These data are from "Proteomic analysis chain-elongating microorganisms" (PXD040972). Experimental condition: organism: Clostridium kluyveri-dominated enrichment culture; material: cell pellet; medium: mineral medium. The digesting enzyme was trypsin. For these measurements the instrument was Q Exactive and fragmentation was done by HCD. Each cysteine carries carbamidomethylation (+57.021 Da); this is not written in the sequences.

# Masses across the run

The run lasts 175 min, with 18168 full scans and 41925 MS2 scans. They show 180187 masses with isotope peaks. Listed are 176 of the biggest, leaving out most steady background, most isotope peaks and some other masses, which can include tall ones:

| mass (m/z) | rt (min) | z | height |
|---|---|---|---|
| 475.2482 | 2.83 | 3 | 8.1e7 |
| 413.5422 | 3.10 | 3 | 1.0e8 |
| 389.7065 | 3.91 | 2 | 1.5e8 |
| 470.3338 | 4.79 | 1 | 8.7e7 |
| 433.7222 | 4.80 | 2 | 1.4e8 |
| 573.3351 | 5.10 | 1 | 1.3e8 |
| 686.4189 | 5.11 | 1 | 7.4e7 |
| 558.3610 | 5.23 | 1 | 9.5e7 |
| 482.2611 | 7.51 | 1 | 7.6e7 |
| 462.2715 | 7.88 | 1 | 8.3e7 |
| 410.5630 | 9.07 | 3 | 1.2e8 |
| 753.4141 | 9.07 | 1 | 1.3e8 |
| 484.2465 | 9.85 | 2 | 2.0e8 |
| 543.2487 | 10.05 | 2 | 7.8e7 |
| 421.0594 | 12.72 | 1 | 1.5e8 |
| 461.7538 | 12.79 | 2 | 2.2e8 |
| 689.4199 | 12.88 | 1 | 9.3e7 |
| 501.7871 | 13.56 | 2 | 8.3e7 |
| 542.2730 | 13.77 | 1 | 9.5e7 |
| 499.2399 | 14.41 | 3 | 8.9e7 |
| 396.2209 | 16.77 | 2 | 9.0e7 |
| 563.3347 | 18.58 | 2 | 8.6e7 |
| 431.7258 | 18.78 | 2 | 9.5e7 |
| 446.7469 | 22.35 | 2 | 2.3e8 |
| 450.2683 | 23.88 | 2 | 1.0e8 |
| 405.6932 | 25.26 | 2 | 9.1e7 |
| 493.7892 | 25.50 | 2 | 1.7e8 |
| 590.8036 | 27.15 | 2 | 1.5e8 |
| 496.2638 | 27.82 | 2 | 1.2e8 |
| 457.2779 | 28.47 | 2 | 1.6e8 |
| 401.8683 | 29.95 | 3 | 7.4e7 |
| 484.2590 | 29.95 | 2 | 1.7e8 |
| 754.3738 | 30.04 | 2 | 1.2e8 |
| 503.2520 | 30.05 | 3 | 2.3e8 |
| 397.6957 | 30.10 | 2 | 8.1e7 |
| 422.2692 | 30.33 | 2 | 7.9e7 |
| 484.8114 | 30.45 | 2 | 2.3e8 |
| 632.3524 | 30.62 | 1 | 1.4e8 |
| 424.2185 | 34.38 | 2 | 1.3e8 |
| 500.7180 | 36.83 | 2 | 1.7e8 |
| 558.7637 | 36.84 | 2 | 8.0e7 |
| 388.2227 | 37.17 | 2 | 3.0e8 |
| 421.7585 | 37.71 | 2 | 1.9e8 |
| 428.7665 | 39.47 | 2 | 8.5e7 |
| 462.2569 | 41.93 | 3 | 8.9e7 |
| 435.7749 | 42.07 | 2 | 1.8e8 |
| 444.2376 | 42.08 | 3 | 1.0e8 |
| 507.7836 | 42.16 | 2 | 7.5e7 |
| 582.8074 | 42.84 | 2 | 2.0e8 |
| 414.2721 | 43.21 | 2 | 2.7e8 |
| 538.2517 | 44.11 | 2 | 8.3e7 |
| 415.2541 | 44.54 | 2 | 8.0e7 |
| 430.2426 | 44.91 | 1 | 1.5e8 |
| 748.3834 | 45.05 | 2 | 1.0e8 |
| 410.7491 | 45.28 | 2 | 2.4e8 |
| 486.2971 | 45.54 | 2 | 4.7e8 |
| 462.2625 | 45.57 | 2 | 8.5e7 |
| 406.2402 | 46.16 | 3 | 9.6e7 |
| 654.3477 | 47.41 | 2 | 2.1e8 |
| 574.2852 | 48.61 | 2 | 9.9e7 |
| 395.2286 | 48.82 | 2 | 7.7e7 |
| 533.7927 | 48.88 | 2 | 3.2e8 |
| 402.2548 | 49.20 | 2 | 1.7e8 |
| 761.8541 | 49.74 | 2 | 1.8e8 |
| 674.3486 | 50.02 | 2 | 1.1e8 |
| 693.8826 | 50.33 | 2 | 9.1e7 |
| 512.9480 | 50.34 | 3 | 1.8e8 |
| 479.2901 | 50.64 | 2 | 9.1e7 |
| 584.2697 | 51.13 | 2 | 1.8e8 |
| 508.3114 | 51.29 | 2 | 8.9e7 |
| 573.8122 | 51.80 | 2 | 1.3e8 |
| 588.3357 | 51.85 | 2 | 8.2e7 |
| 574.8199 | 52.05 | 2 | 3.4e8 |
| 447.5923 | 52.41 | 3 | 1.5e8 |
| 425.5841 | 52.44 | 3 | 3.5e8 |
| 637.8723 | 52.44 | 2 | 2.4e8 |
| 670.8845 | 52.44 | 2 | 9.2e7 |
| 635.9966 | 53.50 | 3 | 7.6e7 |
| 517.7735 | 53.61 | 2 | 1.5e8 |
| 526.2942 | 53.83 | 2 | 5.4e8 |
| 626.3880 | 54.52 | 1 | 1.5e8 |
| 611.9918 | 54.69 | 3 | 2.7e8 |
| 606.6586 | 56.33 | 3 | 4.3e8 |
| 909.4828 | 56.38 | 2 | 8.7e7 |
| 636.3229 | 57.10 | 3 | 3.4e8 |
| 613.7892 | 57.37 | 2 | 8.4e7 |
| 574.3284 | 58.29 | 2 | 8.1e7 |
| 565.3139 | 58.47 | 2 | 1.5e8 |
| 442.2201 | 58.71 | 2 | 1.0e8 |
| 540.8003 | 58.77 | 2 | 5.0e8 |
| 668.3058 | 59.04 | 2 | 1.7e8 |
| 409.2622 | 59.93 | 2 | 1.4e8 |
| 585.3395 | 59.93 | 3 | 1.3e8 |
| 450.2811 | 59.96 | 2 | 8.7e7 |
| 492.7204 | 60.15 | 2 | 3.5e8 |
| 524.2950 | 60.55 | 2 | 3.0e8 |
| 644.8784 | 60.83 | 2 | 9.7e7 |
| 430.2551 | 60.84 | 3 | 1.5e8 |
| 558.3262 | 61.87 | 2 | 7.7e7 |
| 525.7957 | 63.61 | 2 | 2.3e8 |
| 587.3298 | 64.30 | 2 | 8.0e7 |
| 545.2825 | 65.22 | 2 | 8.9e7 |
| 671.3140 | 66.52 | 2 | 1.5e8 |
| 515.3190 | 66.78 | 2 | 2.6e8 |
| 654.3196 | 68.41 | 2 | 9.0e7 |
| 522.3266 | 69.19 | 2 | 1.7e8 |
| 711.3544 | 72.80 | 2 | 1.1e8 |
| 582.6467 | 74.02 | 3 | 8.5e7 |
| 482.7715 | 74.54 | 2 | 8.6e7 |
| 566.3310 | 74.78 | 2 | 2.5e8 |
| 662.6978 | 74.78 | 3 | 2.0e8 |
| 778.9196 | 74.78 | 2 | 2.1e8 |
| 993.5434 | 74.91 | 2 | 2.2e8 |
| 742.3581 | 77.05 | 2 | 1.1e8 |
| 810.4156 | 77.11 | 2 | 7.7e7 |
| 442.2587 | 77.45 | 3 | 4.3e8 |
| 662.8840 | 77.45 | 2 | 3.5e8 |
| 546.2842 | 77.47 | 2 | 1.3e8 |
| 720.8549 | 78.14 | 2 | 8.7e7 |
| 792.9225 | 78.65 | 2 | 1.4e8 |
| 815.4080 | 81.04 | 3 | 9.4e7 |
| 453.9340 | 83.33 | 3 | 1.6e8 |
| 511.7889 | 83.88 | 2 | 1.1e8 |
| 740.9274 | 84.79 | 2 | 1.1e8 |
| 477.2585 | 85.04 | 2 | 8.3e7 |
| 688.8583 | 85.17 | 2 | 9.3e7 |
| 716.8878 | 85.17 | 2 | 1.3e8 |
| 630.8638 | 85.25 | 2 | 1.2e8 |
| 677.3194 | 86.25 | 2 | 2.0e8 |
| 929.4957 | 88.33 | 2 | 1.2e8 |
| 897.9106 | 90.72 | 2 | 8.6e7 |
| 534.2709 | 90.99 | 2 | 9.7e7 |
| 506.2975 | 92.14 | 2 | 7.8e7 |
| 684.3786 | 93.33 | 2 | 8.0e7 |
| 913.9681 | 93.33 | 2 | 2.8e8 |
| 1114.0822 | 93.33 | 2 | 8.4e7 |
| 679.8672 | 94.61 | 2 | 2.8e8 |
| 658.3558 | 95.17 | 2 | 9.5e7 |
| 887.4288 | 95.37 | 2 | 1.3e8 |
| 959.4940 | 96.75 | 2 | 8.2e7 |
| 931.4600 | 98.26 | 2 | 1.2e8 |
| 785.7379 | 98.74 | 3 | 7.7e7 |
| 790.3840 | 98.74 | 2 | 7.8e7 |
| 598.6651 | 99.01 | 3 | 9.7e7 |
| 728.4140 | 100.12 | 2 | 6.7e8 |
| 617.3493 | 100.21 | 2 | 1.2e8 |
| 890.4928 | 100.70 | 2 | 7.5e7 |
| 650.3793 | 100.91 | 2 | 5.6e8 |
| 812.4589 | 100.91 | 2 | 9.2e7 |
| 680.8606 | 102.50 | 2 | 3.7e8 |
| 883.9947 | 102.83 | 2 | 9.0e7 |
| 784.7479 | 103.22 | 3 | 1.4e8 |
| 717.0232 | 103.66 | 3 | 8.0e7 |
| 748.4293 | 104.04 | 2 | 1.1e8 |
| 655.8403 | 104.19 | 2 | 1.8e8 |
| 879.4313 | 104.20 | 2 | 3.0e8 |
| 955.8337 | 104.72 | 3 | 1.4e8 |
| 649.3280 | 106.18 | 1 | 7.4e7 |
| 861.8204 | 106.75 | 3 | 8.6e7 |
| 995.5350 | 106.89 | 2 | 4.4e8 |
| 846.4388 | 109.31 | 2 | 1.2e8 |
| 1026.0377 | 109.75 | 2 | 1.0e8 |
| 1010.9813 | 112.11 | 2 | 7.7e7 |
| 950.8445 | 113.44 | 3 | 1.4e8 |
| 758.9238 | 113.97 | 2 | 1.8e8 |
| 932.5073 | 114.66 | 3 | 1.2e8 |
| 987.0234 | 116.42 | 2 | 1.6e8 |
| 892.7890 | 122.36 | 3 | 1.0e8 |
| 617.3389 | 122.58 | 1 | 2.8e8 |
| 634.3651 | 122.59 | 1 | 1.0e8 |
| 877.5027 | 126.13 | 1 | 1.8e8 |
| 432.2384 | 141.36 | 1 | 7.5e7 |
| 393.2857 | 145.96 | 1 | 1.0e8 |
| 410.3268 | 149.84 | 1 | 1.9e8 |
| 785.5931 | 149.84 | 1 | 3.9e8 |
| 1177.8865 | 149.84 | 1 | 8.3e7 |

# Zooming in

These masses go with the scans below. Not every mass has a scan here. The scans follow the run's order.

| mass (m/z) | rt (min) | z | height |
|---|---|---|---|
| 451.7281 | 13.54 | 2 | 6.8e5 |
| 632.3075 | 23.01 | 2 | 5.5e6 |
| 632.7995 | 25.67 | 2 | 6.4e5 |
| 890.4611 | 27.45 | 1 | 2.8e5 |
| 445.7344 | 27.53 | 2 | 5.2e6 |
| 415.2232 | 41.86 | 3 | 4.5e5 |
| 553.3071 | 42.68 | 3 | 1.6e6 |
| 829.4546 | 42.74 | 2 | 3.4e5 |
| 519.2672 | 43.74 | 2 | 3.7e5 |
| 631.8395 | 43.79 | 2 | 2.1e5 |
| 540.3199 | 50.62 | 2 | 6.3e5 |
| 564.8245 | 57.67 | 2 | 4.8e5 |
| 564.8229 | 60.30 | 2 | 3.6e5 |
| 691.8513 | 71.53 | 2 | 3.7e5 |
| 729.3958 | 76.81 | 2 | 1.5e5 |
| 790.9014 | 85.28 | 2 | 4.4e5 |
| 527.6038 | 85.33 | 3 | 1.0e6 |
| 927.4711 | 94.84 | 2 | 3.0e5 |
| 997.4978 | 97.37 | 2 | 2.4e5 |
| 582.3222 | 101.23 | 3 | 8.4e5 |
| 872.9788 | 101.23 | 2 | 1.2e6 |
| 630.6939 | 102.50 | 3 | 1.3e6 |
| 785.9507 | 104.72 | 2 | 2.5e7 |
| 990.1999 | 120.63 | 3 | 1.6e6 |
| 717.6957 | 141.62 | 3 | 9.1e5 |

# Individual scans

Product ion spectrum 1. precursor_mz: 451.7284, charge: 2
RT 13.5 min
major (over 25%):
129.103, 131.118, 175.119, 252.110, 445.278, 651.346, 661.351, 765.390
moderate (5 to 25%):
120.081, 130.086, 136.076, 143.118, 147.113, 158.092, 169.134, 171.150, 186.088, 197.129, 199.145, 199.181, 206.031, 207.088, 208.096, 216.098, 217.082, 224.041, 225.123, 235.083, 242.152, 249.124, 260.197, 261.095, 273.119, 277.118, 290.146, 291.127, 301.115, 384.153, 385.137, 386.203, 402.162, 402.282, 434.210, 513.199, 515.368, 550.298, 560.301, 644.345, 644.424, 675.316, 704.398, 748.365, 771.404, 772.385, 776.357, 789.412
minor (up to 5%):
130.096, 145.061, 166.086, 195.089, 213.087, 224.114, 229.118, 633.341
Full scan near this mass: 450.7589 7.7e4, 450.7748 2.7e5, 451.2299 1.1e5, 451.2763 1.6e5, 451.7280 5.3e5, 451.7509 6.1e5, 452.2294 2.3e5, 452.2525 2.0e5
Suggested sequence: HNTFIDR (99%)
Assignments:
| m/z | ion |
|---|---|
| 175.119 | y1 |
| 765.390 | y6 |
| 651.346 | y5 |
| 252.110 | b2 |
| 120.081 | imm(F) |
| 386.203 | y3-NH3 |
| 235.083 | b2-NH3 |
| 273.119 | y2-NH3 |
| 748.365 | y6-NH3 |
| 158.092 | y1-NH3 |
| 550.298 | y4 |
| 290.146 | y2 |
| 633.341 | y5-H2O |
| 224.114 | a2 |

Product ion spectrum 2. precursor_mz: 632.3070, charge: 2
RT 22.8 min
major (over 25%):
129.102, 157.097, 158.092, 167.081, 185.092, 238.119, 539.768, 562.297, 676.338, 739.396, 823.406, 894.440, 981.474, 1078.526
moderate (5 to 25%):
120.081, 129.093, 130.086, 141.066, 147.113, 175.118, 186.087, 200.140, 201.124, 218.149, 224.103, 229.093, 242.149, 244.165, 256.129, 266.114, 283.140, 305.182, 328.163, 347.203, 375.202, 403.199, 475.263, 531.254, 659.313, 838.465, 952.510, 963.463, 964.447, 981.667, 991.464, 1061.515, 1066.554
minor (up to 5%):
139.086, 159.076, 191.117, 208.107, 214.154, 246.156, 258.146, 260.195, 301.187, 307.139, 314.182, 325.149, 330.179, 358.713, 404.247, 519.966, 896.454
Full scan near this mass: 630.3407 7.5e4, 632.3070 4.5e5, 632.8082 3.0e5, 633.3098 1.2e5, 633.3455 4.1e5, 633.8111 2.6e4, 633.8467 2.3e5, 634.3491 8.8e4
Suggested sequence: NAPSAFNSQTAR (99%)
Assignments:
| m/z | ion |
|---|---|
| 1078.526 | y10 |
| 981.474 | y9 |
| 158.092 | a2 |
| 823.406 | y7 |
| 894.440 | y8 |
| 676.338 | y6 |
| 238.119 | internal APS-H2O |
| 562.297 | y5 |
| 167.081 | internal PS-H2O |
| 157.097 | internal PS-CO |
| 539.768 | y10^2 |
| 185.092 | internal PS |
| 256.129 | internal APS |
| 141.066 | internal SA-H2O |
| 186.087 | b2 |
| 120.081 | imm(F) |
| 175.118 | y1 |
| 475.263 | y4 |
| 963.463 | y9-H2O |
| 283.140 | b3 |
| 266.114 | b3-NH3 |
| 347.203 | y3 |
| 531.254 | y10-NH3^2 |
| 659.313 | y6-NH3 |
| 403.199 | y7-H2O^2 |
| 964.447 | y9-NH3 |
| 246.156 | y2 |
| 330.179 | y3-NH3 |
| 159.076 | internal SA |

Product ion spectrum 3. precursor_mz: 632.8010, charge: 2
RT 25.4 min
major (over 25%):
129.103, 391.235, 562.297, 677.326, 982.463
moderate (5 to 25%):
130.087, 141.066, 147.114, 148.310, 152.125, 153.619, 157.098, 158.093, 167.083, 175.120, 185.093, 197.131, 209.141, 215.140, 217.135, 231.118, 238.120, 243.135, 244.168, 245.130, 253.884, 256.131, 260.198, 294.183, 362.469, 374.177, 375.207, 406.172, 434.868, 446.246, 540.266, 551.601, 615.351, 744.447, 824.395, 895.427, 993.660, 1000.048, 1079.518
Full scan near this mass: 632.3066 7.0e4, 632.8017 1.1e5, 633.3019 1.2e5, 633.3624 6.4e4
Against scan 2, the neutral mass is about 0.99 Da heavier. The peaks in common include that scan's y1 and y5. Moved by the same mass: that scan's y6 to 677.326, y7 to 824.395, y8 to 895.427, y9 to 982.463, y10 to 1079.518.
Suggested sequence: NAPSAFN(+0.98)SQTAR (99%)
Assignments:
| m/z | ion |
|---|---|
| 562.297 | y5 |
| 677.326 | y6 |
| 982.463 | y9 |
| 238.120 | internal APS-H2O |
| 158.093 | a2 |
| 895.427 | y8 |
| 824.395 | y7 |
| 1079.518 | y10 |
| 256.131 | internal APS |
| 540.266 | y10^2 |
| 175.120 | y1 |

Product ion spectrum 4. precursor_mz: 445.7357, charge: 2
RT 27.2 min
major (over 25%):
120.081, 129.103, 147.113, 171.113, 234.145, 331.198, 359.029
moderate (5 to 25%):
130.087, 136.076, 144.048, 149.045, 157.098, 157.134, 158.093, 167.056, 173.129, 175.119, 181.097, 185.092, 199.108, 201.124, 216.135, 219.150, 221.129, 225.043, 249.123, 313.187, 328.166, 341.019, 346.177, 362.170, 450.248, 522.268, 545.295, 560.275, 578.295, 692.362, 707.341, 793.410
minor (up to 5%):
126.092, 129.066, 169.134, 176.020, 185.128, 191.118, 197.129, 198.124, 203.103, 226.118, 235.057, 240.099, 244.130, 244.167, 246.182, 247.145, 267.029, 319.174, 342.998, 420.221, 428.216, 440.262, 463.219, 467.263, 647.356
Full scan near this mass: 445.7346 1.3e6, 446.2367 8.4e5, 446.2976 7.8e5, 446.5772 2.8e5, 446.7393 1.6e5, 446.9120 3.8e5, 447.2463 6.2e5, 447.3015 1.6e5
Suggested sequence: PTFVDPSK (99%)
Assignments:
| m/z | ion |
|---|---|
| 331.198 | y3 |
| 171.113 | a2 |
| 129.103 | y1-H2O |
| 147.113 | y1 |
| 120.081 | imm(F) |
| 234.145 | y2 |
| 199.108 | b2 |
| 130.087 | y1-NH3 |
| 793.410 | y7 |
| 181.097 | b2-H2O |
| 692.362 | y6 |
| 560.275 | b5 |
| 221.129 | internal TF-CO |
| 313.187 | y3-H2O |
| 249.123 | internal TF |
| 185.092 | internal PS |
| 157.098 | internal PS-CO |
| 346.177 | b3 |
| 328.166 | b3-H2O |
| 216.135 | y2-H2O |
| 362.170 | internal FVD |
| 545.295 | y5 |
| 219.150 | internal FV-CO |
| 247.145 | internal FV |
| 463.219 | internal TFVD |
| 428.216 | y4-H2O |

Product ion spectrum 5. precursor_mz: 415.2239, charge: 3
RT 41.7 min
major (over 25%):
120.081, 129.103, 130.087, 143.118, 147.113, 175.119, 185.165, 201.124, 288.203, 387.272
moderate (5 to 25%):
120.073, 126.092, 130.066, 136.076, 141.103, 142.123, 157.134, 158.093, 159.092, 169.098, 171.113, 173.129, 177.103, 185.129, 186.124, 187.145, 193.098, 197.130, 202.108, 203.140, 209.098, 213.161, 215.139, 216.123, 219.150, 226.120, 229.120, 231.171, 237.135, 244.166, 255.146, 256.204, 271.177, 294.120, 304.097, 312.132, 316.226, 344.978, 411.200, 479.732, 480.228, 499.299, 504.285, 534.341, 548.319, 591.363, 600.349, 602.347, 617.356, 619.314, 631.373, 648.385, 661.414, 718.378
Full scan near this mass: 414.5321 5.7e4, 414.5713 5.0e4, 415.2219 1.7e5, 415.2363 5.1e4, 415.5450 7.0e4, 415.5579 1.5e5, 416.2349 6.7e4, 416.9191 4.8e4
Suggested sequence: SSHVNAGGFVLR (99%)
Assignments:
| m/z | ion |
|---|---|
| 120.081 | imm(F) |
| 175.119 | y1 |
| 387.272 | y3 |
| 288.203 | y2 |
| 591.363 | y5 |
| 312.132 | b3 |
| 158.093 | y1-NH3 |
| 534.341 | y4 |
| 648.385 | y6 |
| 271.177 | y2-NH3 |
| 294.120 | b3-H2O |
| 411.200 | b4 |

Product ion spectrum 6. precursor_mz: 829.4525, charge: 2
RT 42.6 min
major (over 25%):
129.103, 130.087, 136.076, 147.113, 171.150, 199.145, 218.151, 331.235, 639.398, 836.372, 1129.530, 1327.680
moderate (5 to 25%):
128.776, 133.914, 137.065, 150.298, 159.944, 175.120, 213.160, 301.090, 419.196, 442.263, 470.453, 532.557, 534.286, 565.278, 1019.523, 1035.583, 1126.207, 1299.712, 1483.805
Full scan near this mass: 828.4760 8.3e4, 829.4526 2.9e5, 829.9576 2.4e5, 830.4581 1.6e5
Suggested sequence: VVVGQRPGGANYELAK (90%)
Assignments:
| m/z | ion |
|---|---|
| 199.145 | b2 |
| 147.113 | y1 |
| 171.150 | a2 |
| 218.151 | y2 |
| 1327.680 | b13 |
| 129.103 | y1-H2O |
| 130.087 | y1-NH3 |
| 639.398 | b6 |
| 136.076 | imm(Y) |
| 331.235 | y3 |
| 1035.583 | b11 |
| 1019.523 | y10 |
| 442.263 | y4-H2O |

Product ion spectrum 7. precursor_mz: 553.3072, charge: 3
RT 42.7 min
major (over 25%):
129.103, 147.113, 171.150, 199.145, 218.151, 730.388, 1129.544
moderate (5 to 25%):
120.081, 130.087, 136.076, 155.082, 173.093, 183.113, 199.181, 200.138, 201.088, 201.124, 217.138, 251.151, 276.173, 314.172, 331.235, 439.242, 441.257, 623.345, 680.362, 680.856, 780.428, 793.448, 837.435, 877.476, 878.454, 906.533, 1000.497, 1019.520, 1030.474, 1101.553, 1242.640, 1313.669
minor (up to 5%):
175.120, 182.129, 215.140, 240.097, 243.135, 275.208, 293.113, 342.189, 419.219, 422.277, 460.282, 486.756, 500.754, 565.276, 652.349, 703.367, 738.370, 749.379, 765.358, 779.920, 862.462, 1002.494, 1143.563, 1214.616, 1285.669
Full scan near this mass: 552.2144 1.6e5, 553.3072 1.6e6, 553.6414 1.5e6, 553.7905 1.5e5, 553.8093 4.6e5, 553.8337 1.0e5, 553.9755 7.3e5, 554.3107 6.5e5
The same neutral mass as scan 6, in a different charge state and at about the same time. Shared peaks include that scan's b2, y1, y2, y3 and y10.
Suggested sequence: VVVGQRPGGANYELAK (99%)
Assignments:
| m/z | ion |
|---|---|
| 171.150 | a2 |
| 129.103 | y1-H2O |
| 199.145 | b2 |
| 147.113 | y1 |
| 218.151 | y2 |
| 730.388 | y14^2 |
| 130.087 | y1-NH3 |
| 136.076 | imm(Y) |
| 680.856 | y13^2 |
| 331.235 | y3 |
| 201.124 | y2-NH3 |
| 200.138 | y2-H2O |
| 1019.520 | y10 |
| 314.172 | internal ELA |
| 441.257 | internal VGQR |
| 439.242 | internal GQRP |
| 623.345 | y5 |
| 155.082 | internal PG |
| 780.428 | y15^2+i |
| 215.140 | internal EL-CO |
| 243.135 | internal EL |
| 1285.669 | y12-H2O |
| 460.282 | y4 |
| 779.920 | y15^2 |
| 652.349 | y12^2 |
| 1002.494 | y10-NH3 |
| 342.189 | internal GQR |
| 293.113 | internal YE |

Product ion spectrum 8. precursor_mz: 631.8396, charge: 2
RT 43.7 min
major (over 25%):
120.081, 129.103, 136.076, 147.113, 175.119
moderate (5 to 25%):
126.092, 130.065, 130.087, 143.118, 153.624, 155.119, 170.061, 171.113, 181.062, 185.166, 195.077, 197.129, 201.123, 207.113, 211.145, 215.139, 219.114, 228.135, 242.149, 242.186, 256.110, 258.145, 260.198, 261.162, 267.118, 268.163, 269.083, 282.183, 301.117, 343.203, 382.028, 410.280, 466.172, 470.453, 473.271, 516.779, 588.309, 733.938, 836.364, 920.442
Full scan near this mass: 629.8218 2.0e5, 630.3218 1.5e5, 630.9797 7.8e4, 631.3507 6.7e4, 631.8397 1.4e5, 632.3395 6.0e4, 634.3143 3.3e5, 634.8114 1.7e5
Suggested sequence: no peptide assigned

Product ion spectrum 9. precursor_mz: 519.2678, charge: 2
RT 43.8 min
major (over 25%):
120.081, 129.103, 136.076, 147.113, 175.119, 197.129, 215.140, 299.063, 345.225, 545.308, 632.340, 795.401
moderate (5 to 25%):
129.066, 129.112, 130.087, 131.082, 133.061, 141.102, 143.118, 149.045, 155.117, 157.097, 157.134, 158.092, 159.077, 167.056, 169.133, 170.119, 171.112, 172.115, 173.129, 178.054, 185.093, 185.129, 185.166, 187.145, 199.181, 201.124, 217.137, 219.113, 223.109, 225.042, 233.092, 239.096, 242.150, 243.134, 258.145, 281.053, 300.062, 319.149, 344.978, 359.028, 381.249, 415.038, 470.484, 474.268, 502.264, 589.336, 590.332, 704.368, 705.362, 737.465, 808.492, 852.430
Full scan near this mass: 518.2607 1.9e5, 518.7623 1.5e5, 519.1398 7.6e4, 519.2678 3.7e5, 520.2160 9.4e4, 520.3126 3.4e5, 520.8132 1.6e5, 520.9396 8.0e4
Suggested sequence: EIYSAEGLR (99%)
Assignments:
| m/z | ion |
|---|---|
| 136.076 | imm(Y) |
| 215.140 | a2 |
| 632.340 | y6 |
| 795.401 | y7 |
| 175.119 | y1 |
| 345.225 | y3 |
| 545.308 | y5 |
| 474.268 | y4 |
| 158.092 | y1-NH3 |
| 243.134 | b2 |

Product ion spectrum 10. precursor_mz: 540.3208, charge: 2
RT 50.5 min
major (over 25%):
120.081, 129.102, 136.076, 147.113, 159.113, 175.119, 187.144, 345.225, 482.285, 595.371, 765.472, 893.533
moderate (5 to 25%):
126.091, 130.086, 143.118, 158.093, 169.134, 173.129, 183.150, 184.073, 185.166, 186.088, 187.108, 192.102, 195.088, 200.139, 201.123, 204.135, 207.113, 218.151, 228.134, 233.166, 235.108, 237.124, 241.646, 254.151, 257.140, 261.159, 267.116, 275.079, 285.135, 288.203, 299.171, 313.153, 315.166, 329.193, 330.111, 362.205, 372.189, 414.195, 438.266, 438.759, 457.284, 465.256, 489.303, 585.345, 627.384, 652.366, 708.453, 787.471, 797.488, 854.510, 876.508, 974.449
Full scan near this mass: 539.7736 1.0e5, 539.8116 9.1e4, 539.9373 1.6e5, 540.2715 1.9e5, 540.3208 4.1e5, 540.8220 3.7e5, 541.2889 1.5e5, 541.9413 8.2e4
Suggested sequence: SVQGIIHGLR (99%)
Assignments:
| m/z | ion |
|---|---|
| 159.113 | a2 |
| 765.472 | y7 |
| 893.533 | y8 |
| 595.371 | y5 |
| 482.285 | y4 |
| 175.119 | y1 |
| 345.225 | y3 |
| 438.759 | y8-NH3^2 |
| 187.108 | b2 |
| 876.508 | y8-NH3 |
| 158.093 | y1-NH3 |
| 372.189 | b4 |
| 708.453 | y6 |
| 288.203 | y2 |
| 299.171 | internal QGI |
| 465.256 | y4-NH3 |
| 315.166 | b3 |

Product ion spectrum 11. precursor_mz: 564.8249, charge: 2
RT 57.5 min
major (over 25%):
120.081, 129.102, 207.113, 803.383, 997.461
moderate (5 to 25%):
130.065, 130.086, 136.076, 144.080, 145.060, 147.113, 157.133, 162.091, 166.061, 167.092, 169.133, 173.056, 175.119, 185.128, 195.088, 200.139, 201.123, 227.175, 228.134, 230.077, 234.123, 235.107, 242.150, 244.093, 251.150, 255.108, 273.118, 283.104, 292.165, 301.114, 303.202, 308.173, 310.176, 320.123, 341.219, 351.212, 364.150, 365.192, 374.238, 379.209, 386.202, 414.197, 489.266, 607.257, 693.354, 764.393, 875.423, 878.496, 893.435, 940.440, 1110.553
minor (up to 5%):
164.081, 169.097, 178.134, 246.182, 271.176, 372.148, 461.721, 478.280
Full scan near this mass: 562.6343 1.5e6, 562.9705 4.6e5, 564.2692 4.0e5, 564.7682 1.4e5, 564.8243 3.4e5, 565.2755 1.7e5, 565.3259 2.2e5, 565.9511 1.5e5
Suggested sequence: IHNLILN(+0.98)YK (80%)
Assignments:
| m/z | ion |
|---|---|
| 129.102 | y1-H2O |
| 147.113 | y1 |
| 136.076 | imm(Y) |
| 251.150 | b2 |
| 310.176 | y2 |
| 130.086 | y1-NH3 |
| 365.192 | b3 |
| 878.496 | y7 |
| 292.165 | y2-H2O |
| 478.280 | b4 |

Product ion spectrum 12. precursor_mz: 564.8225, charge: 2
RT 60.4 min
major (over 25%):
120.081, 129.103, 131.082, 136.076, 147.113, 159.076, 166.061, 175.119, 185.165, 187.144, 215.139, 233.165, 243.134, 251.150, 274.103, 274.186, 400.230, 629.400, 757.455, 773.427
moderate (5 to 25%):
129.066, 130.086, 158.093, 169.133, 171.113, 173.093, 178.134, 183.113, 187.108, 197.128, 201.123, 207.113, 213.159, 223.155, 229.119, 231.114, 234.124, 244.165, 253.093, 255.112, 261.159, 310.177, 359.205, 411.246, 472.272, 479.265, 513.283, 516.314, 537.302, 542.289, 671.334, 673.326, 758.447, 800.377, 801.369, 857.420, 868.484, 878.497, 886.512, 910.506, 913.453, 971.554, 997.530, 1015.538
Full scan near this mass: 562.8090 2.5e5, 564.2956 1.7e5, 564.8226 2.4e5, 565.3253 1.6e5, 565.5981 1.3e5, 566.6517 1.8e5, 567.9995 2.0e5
Suggested sequence: IHN(+0.98)LILNYK (90%)
Assignments:
| m/z | ion |
|---|---|
| 129.103 | y1-H2O |
| 251.150 | b2 |
| 147.113 | y1 |
| 136.076 | imm(Y) |
| 130.086 | y1-NH3 |
| 878.497 | y7 |
| 537.302 | y4 |
| 223.155 | a2 |
| 310.177 | y2 |
| 479.265 | b4 |

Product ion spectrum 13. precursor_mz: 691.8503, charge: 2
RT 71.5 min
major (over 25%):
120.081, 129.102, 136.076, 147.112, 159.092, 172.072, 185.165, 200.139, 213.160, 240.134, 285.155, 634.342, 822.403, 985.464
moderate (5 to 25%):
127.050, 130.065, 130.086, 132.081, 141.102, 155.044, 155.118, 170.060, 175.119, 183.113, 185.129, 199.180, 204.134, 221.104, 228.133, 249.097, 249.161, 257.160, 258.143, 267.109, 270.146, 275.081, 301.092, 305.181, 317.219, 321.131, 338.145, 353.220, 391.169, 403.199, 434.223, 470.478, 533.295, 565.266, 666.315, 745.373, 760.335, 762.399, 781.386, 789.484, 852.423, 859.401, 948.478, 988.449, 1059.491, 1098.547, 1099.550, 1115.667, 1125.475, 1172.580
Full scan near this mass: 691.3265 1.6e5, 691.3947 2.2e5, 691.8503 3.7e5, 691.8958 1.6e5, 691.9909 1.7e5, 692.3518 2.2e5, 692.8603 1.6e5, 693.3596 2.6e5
Suggested sequence: GNIIYGVTMESAK (99%)
Assignments:
| m/z | ion |
|---|---|
| 172.072 | b2 |
| 136.076 | imm(Y) |
| 285.155 | b3 |
| 129.102 | y1-H2O |
| 985.464 | y9 |
| 822.403 | y8 |
| 200.139 | y2-H2O |
| 147.112 | y1 |
| 240.134 | internal GVT-H2O |
| 257.160 | a3 |
| 666.315 | y6 |
| 130.086 | y1-NH3 |
| 305.181 | y3 |
| 155.044 | b2-NH3 |
| 434.223 | y4 |
| 1099.550 | y10+i |
| 1098.547 | y10 |
| 565.266 | y5 |
| 258.143 | internal GVT |

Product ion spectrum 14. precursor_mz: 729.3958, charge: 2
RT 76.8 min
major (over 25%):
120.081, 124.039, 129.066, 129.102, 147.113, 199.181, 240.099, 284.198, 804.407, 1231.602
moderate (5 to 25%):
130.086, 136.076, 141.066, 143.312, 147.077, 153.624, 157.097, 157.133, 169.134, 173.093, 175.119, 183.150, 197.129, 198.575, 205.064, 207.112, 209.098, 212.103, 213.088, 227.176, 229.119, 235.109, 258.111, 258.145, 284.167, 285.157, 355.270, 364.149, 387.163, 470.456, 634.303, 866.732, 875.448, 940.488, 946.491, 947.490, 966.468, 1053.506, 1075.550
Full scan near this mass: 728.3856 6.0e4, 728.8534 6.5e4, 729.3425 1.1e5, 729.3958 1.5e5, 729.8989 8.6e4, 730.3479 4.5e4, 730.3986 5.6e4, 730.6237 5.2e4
Suggested sequence: LIGVEAAGLGVDTDK (99%)
Assignments:
| m/z | ion |
|---|---|
| 129.102 | y1-H2O |
| 199.181 | a2 |
| 147.113 | y1 |
| 284.198 | b3 |
| 804.407 | y8 |
| 1231.602 | y13 |
| 634.303 | y6 |
| 947.490 | y10+i |
| 227.176 | b2 |
| 946.491 | y10 |
| 875.448 | y9 |
| 130.086 | y1-NH3 |

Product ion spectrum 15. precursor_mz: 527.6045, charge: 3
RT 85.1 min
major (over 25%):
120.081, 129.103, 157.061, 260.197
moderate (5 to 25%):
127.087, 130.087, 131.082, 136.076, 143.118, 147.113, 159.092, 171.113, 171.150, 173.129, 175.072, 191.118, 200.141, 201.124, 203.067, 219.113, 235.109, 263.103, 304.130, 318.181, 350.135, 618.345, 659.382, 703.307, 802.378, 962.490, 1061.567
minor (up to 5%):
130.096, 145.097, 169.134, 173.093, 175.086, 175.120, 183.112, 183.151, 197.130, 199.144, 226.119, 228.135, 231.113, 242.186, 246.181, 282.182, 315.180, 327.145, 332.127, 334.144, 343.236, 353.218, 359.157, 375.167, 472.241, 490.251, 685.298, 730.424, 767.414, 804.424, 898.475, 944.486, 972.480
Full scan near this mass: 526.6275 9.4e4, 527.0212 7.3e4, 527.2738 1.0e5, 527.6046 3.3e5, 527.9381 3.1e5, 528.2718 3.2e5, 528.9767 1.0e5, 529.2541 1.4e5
Suggested sequence: SDFAVVGTWKDDIK (99%)
Assignments:
| m/z | ion |
|---|---|
| 120.081 | imm(F) |
| 260.197 | y2 |
| 129.103 | y1-H2O |
| 147.113 | y1 |
| 219.113 | internal FA |
| 130.087 | y1-NH3 |
| 962.490 | y8 |
| 191.118 | internal FA-CO |
| 203.067 | b2 |
| 143.118 | internal AV-CO |
| 175.072 | a2 |
| 171.150 | internal VV-CO |
| 171.113 | internal AV |
| 1061.567 | y9 |
| 159.092 | imm(W) |
| 318.181 | internal FAV |
| 235.109 | internal DF-CO |
| 618.345 | y5 |
| 263.103 | internal DF |
| 350.135 | b3 |
| 804.424 | y6 |
| 490.251 | y4 |
| 199.144 | internal VV |
| 944.486 | y8-H2O |
| 472.241 | y4-H2O |
| 359.157 | internal KDD |
| 242.186 | y2-H2O |
| 315.180 | internal WK |
| 332.127 | b3-H2O |

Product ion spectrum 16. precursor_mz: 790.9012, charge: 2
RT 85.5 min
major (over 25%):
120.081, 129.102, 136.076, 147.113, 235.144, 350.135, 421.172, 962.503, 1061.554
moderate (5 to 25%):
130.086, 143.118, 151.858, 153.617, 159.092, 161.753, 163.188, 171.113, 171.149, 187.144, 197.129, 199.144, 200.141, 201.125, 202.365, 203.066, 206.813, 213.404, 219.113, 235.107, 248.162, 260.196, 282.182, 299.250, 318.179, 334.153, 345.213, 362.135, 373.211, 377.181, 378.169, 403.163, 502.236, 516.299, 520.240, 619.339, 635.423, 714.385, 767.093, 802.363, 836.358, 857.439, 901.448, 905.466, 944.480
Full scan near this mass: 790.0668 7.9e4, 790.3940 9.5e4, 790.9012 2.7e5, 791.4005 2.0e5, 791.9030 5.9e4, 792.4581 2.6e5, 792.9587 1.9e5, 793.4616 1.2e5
The same neutral mass as scan 15, at another charge and at about the same time. Recurring here: that scan's b2, b3, y1, y2, y8 and y9.
Suggested sequence: SDFAVVGTWKDDIK (99%)
Assignments:
| m/z | ion |
|---|---|
| 120.081 | imm(F) |
| 350.135 | b3 |
| 421.172 | b4 |
| 962.503 | y8 |
| 147.113 | y1 |
| 1061.554 | y9 |
| 129.102 | y1-H2O |
| 260.196 | y2 |
| 130.086 | y1-NH3 |
| 171.149 | internal VV-CO |
| 520.240 | b5 |
| 219.113 | internal FA |
| 203.066 | b2 |
| 171.113 | internal AV |
| 199.144 | internal VV |
| 143.118 | internal AV-CO |
| 944.480 | y8-H2O |
| 905.466 | y7 |
| 318.179 | internal FAV |
| 159.092 | imm(W) |
| 403.163 | b4-H2O |

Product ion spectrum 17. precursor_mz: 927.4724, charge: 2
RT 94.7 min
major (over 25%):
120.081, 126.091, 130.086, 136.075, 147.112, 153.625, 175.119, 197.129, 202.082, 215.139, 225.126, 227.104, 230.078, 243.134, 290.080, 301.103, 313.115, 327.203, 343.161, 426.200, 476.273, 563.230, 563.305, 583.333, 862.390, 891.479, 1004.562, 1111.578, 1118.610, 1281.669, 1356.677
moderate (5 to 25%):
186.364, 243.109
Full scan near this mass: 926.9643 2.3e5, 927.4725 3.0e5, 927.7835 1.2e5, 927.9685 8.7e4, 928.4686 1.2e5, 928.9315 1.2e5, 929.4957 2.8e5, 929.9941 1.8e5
Suggested sequence: ELSNQYNINTISDLTK with an M+1 precursor (99%)
Assignments:
| m/z | ion |
|---|---|
| 563.305 | y5 |
| 136.075 | imm(Y) |
| 215.139 | a2 |
| 1118.610 | y10 |
| 891.479 | y8 |
| 1281.669 | y11 |
| 1004.562 | y9 |
| 243.134 | b2 |
| 202.082 | internal SN |
| 130.086 | y1-NH3 |
| 476.273 | y4 |
| 147.112 | y1 |
| 426.200 | b4-H2O |
| 225.126 | b2-H2O |
| 243.109 | internal NQ |

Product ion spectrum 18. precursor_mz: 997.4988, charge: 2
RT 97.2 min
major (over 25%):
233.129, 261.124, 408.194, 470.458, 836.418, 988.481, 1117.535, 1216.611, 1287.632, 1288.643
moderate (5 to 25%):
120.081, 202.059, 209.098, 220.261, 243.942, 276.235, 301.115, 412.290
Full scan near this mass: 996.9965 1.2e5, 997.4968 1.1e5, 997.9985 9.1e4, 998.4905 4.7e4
Suggested sequence: ANPYFIAVEPASCPSLTR with an M+1 precursor (60%)
Assignments:
| m/z | ion |
|---|---|
| 988.481 | y9 |
| 1117.535 | y10 |
| 408.194 | internal PYF |
| 261.124 | internal PY |
| 233.129 | internal PY-CO |
| 1216.611 | y11 |
| 1288.643 | y12+i |
| 1287.632 | y12 |
| 120.081 | imm(F) |

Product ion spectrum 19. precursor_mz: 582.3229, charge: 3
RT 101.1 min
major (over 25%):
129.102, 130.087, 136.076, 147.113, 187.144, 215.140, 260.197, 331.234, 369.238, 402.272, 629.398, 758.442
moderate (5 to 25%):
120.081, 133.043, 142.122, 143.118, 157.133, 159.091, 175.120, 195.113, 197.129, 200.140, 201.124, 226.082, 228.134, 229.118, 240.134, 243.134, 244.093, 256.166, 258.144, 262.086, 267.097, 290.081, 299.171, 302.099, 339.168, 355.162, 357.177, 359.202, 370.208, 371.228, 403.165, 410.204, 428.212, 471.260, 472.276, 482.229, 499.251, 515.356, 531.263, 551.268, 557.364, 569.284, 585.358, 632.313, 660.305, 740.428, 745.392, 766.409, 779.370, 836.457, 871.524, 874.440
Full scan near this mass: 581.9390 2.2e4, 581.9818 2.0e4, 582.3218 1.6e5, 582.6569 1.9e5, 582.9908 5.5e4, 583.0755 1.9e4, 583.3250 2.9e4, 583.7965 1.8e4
Suggested sequence: TLKELCEIENIAAIK (99%)
Assignments:
| m/z | ion |
|---|---|
| 187.144 | a2 |
| 129.102 | y1-H2O |
| 758.442 | y7 |
| 147.113 | y1 |
| 402.272 | y4 |
| 629.398 | y6 |
| 331.234 | y3 |
| 215.140 | b2 |
| 260.197 | y2 |
| 130.087 | y1-NH3 |
| 874.440 | b7 |
| 370.208 | internal NIAA |
| 197.129 | b2-H2O |
| 472.276 | b4 |
| 228.134 | internal NI |
| 290.081 | internal CE |
| 357.177 | internal IEN |
| 585.358 | b5 |
| 299.171 | internal NIA |
| 133.043 | imm(C(cam)) |
| 339.168 | internal IEN-H2O |
| 244.093 | internal EN |
| 256.166 | internal IAA |
| 745.392 | b6 |
| 371.228 | internal LKE |
| 403.165 | internal ELC |
| 515.356 | y5 |
| 740.428 | y7-H2O |
| 243.134 | internal EL |
| 428.212 | internal ENIA |
| 240.134 | internal KE-H2O |
| 200.140 | internal NI-CO |
| 871.524 | y8 |
| 262.086 | internal CE-CO |
| 557.364 | a5 |
| 226.082 | internal EN-H2O |
| 258.144 | internal KE |
| 531.263 | internal KELC |

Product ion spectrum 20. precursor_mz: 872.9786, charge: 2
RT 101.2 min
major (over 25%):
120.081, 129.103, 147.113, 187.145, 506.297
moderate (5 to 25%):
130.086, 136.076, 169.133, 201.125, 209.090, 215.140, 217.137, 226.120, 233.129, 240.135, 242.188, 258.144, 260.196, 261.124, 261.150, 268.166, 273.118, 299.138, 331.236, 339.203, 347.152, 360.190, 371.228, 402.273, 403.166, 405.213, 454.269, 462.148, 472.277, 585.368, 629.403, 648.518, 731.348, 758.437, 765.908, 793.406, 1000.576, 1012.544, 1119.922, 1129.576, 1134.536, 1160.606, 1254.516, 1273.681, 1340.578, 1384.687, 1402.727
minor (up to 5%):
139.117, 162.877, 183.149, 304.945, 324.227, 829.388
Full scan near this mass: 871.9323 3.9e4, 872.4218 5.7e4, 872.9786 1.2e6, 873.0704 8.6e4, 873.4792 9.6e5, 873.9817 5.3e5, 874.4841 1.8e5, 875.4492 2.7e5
The same neutral mass as scan 19, at another charge and at about the same time. The peaks in common include that scan's b4, b5, y1, y2, y3, y4, y6 and y7.
Suggested sequence: TLKELCEIENIAAIK (99%)
Assignments:
| m/z | ion |
|---|---|
| 129.103 | y1-H2O |
| 147.113 | y1 |
| 187.145 | a2 |
| 472.277 | b4 |
| 1160.606 | y10 |
| 402.273 | y4 |
| 1273.681 | y11 |
| 130.086 | y1-NH3 |
| 1000.576 | y9 |
| 260.196 | y2 |
| 1402.727 | y12 |
| 585.368 | b5 |
| 331.236 | y3 |
| 215.140 | b2 |
| 403.166 | internal ELC |
| 758.437 | y7 |
| 371.228 | internal LKE |
| 242.188 | y2-H2O |
| 629.403 | y6 |
| 1384.687 | y12-H2O |
| 454.269 | b4-H2O |
| 765.908 | y13^2 |

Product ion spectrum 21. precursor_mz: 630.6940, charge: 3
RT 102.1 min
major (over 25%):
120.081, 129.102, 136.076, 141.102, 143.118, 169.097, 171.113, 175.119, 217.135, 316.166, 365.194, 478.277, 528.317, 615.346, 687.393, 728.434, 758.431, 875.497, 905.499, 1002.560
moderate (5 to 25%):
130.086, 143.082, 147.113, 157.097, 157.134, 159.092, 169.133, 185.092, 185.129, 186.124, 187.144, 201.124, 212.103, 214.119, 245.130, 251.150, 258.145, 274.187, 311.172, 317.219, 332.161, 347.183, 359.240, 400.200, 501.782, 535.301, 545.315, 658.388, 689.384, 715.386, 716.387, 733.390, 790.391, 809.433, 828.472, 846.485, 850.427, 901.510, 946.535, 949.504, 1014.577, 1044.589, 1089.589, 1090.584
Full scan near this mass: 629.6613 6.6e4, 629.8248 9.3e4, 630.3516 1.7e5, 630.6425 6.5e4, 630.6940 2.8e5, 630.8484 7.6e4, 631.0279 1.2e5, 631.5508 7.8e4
Suggested sequence: NIHLGPTLPAFLSPNVAK with an M+1 precursor (99%)
Assignments:
| m/z | ion |
|---|---|
| 120.081 | imm(F) |
| 615.346 | y6 |
| 365.194 | b3 |
| 129.102 | y1-H2O |
| 528.317 | y5 |
| 316.166 | internal PAF |
| 875.497 | y8 |
| 728.434 | y7 |
| 478.277 | b4 |
| 1014.577 | b10 |
| 716.387 | b7-H2O+i |
| 715.386 | b7-H2O |
| 347.183 | b3-H2O |
| 147.113 | y1 |
| 946.535 | y9 |
| 846.485 | b8 |
| 733.390 | b7 |
| 535.301 | b5 |
| 311.172 | internal PNV |
| 130.086 | y1-NH3 |
| 201.124 | y2-NH3 |
| 828.472 | b8-H2O |
| 317.219 | y3 |

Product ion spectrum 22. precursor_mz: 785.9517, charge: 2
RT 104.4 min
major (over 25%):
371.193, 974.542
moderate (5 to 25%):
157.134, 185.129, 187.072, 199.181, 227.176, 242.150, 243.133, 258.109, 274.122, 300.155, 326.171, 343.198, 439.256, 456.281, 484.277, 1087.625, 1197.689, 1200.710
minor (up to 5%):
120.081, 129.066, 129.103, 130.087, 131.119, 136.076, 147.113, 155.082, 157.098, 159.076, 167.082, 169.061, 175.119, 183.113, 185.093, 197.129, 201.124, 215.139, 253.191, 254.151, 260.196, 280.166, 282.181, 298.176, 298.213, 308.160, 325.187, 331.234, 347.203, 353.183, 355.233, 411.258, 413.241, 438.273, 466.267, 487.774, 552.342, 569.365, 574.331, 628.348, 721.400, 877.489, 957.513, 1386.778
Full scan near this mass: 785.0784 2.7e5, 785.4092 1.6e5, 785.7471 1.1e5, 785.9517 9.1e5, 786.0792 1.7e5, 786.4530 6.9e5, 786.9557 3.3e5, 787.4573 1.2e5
Suggested sequence: IAGELLPGVFQVTAR (99%)
Assignments:
| m/z | ion |
|---|---|
| 974.542 | y9 |
| 371.193 | b4 |
| 484.277 | b5 |
| 1087.625 | y10 |
| 300.155 | internal GEL |
| 258.109 | internal AGE |
| 456.281 | a5 |
| 187.072 | internal GE |
| 185.129 | b2 |
| 243.133 | internal EL |
| 227.176 | internal LL |
| 343.198 | a4 |
| 1200.710 | y11 |
| 157.134 | a2 |
| 242.150 | b3 |
| 199.181 | internal LL-CO |
| 877.489 | y8 |
| 129.103 | internal GV-CO |
| 721.400 | y6 |
| 353.183 | b4-H2O |
| 175.119 | y1 |
| 413.241 | internal GELL |
| 487.774 | y9^2 |
| 466.267 | b5-H2O |
| 129.066 | internal AG |
| 169.061 | internal GE-H2O |
| 201.124 | internal VT |
| 254.151 | internal PGV |
| 120.081 | imm(F) |
| 957.513 | y9-NH3 |
| 155.082 | internal PG |
| 628.348 | internal PGVFQV |
| 157.098 | internal GV |
| 183.113 | internal VT-H2O |
| 215.139 | internal EL-CO |
| 574.331 | y5 |
| 347.203 | y3 |
| 1386.778 | y13 |
| 159.076 | internal GE-CO |

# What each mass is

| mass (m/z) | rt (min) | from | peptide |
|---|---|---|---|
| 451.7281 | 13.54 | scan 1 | HNTFIDR |
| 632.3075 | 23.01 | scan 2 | NAPSAFNSQTAR |
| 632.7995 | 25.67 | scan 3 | NAPSAFN(+0.98)SQTAR |
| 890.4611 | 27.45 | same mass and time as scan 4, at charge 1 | PTFVDPSK |
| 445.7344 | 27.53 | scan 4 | PTFVDPSK |
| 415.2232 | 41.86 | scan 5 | SSHVNAGGFVLR |
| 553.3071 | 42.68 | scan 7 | VVVGQRPGGANYELAK |
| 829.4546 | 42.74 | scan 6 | VVVGQRPGGANYELAK |
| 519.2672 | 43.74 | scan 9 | EIYSAEGLR |
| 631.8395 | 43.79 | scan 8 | unknown |
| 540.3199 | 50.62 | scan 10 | SVQGIIHGLR |
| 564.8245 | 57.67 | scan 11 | IHNLILN(+0.98)YK (uncertain) |
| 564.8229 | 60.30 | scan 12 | IHN(+0.98)LILNYK |
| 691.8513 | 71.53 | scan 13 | GNIIYGVTMESAK |
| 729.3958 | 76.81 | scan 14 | LIGVEAAGLGVDTDK |
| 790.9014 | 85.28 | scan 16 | SDFAVVGTWKDDIK |
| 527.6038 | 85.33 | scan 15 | SDFAVVGTWKDDIK |
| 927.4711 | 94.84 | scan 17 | ELSNQYNINTISDLTK with an M+1 precursor |
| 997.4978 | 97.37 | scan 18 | ANPYFIAVEPASCPSLTR with an M+1 precursor (uncertain) |
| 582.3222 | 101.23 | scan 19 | TLKELCEIENIAAIK |
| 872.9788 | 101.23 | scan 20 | TLKELCEIENIAAIK |
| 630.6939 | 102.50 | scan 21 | NIHLGPTLPAFLSPNVAK with an M+1 precursor |
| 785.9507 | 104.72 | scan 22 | IAGELLPGVFQVTAR |
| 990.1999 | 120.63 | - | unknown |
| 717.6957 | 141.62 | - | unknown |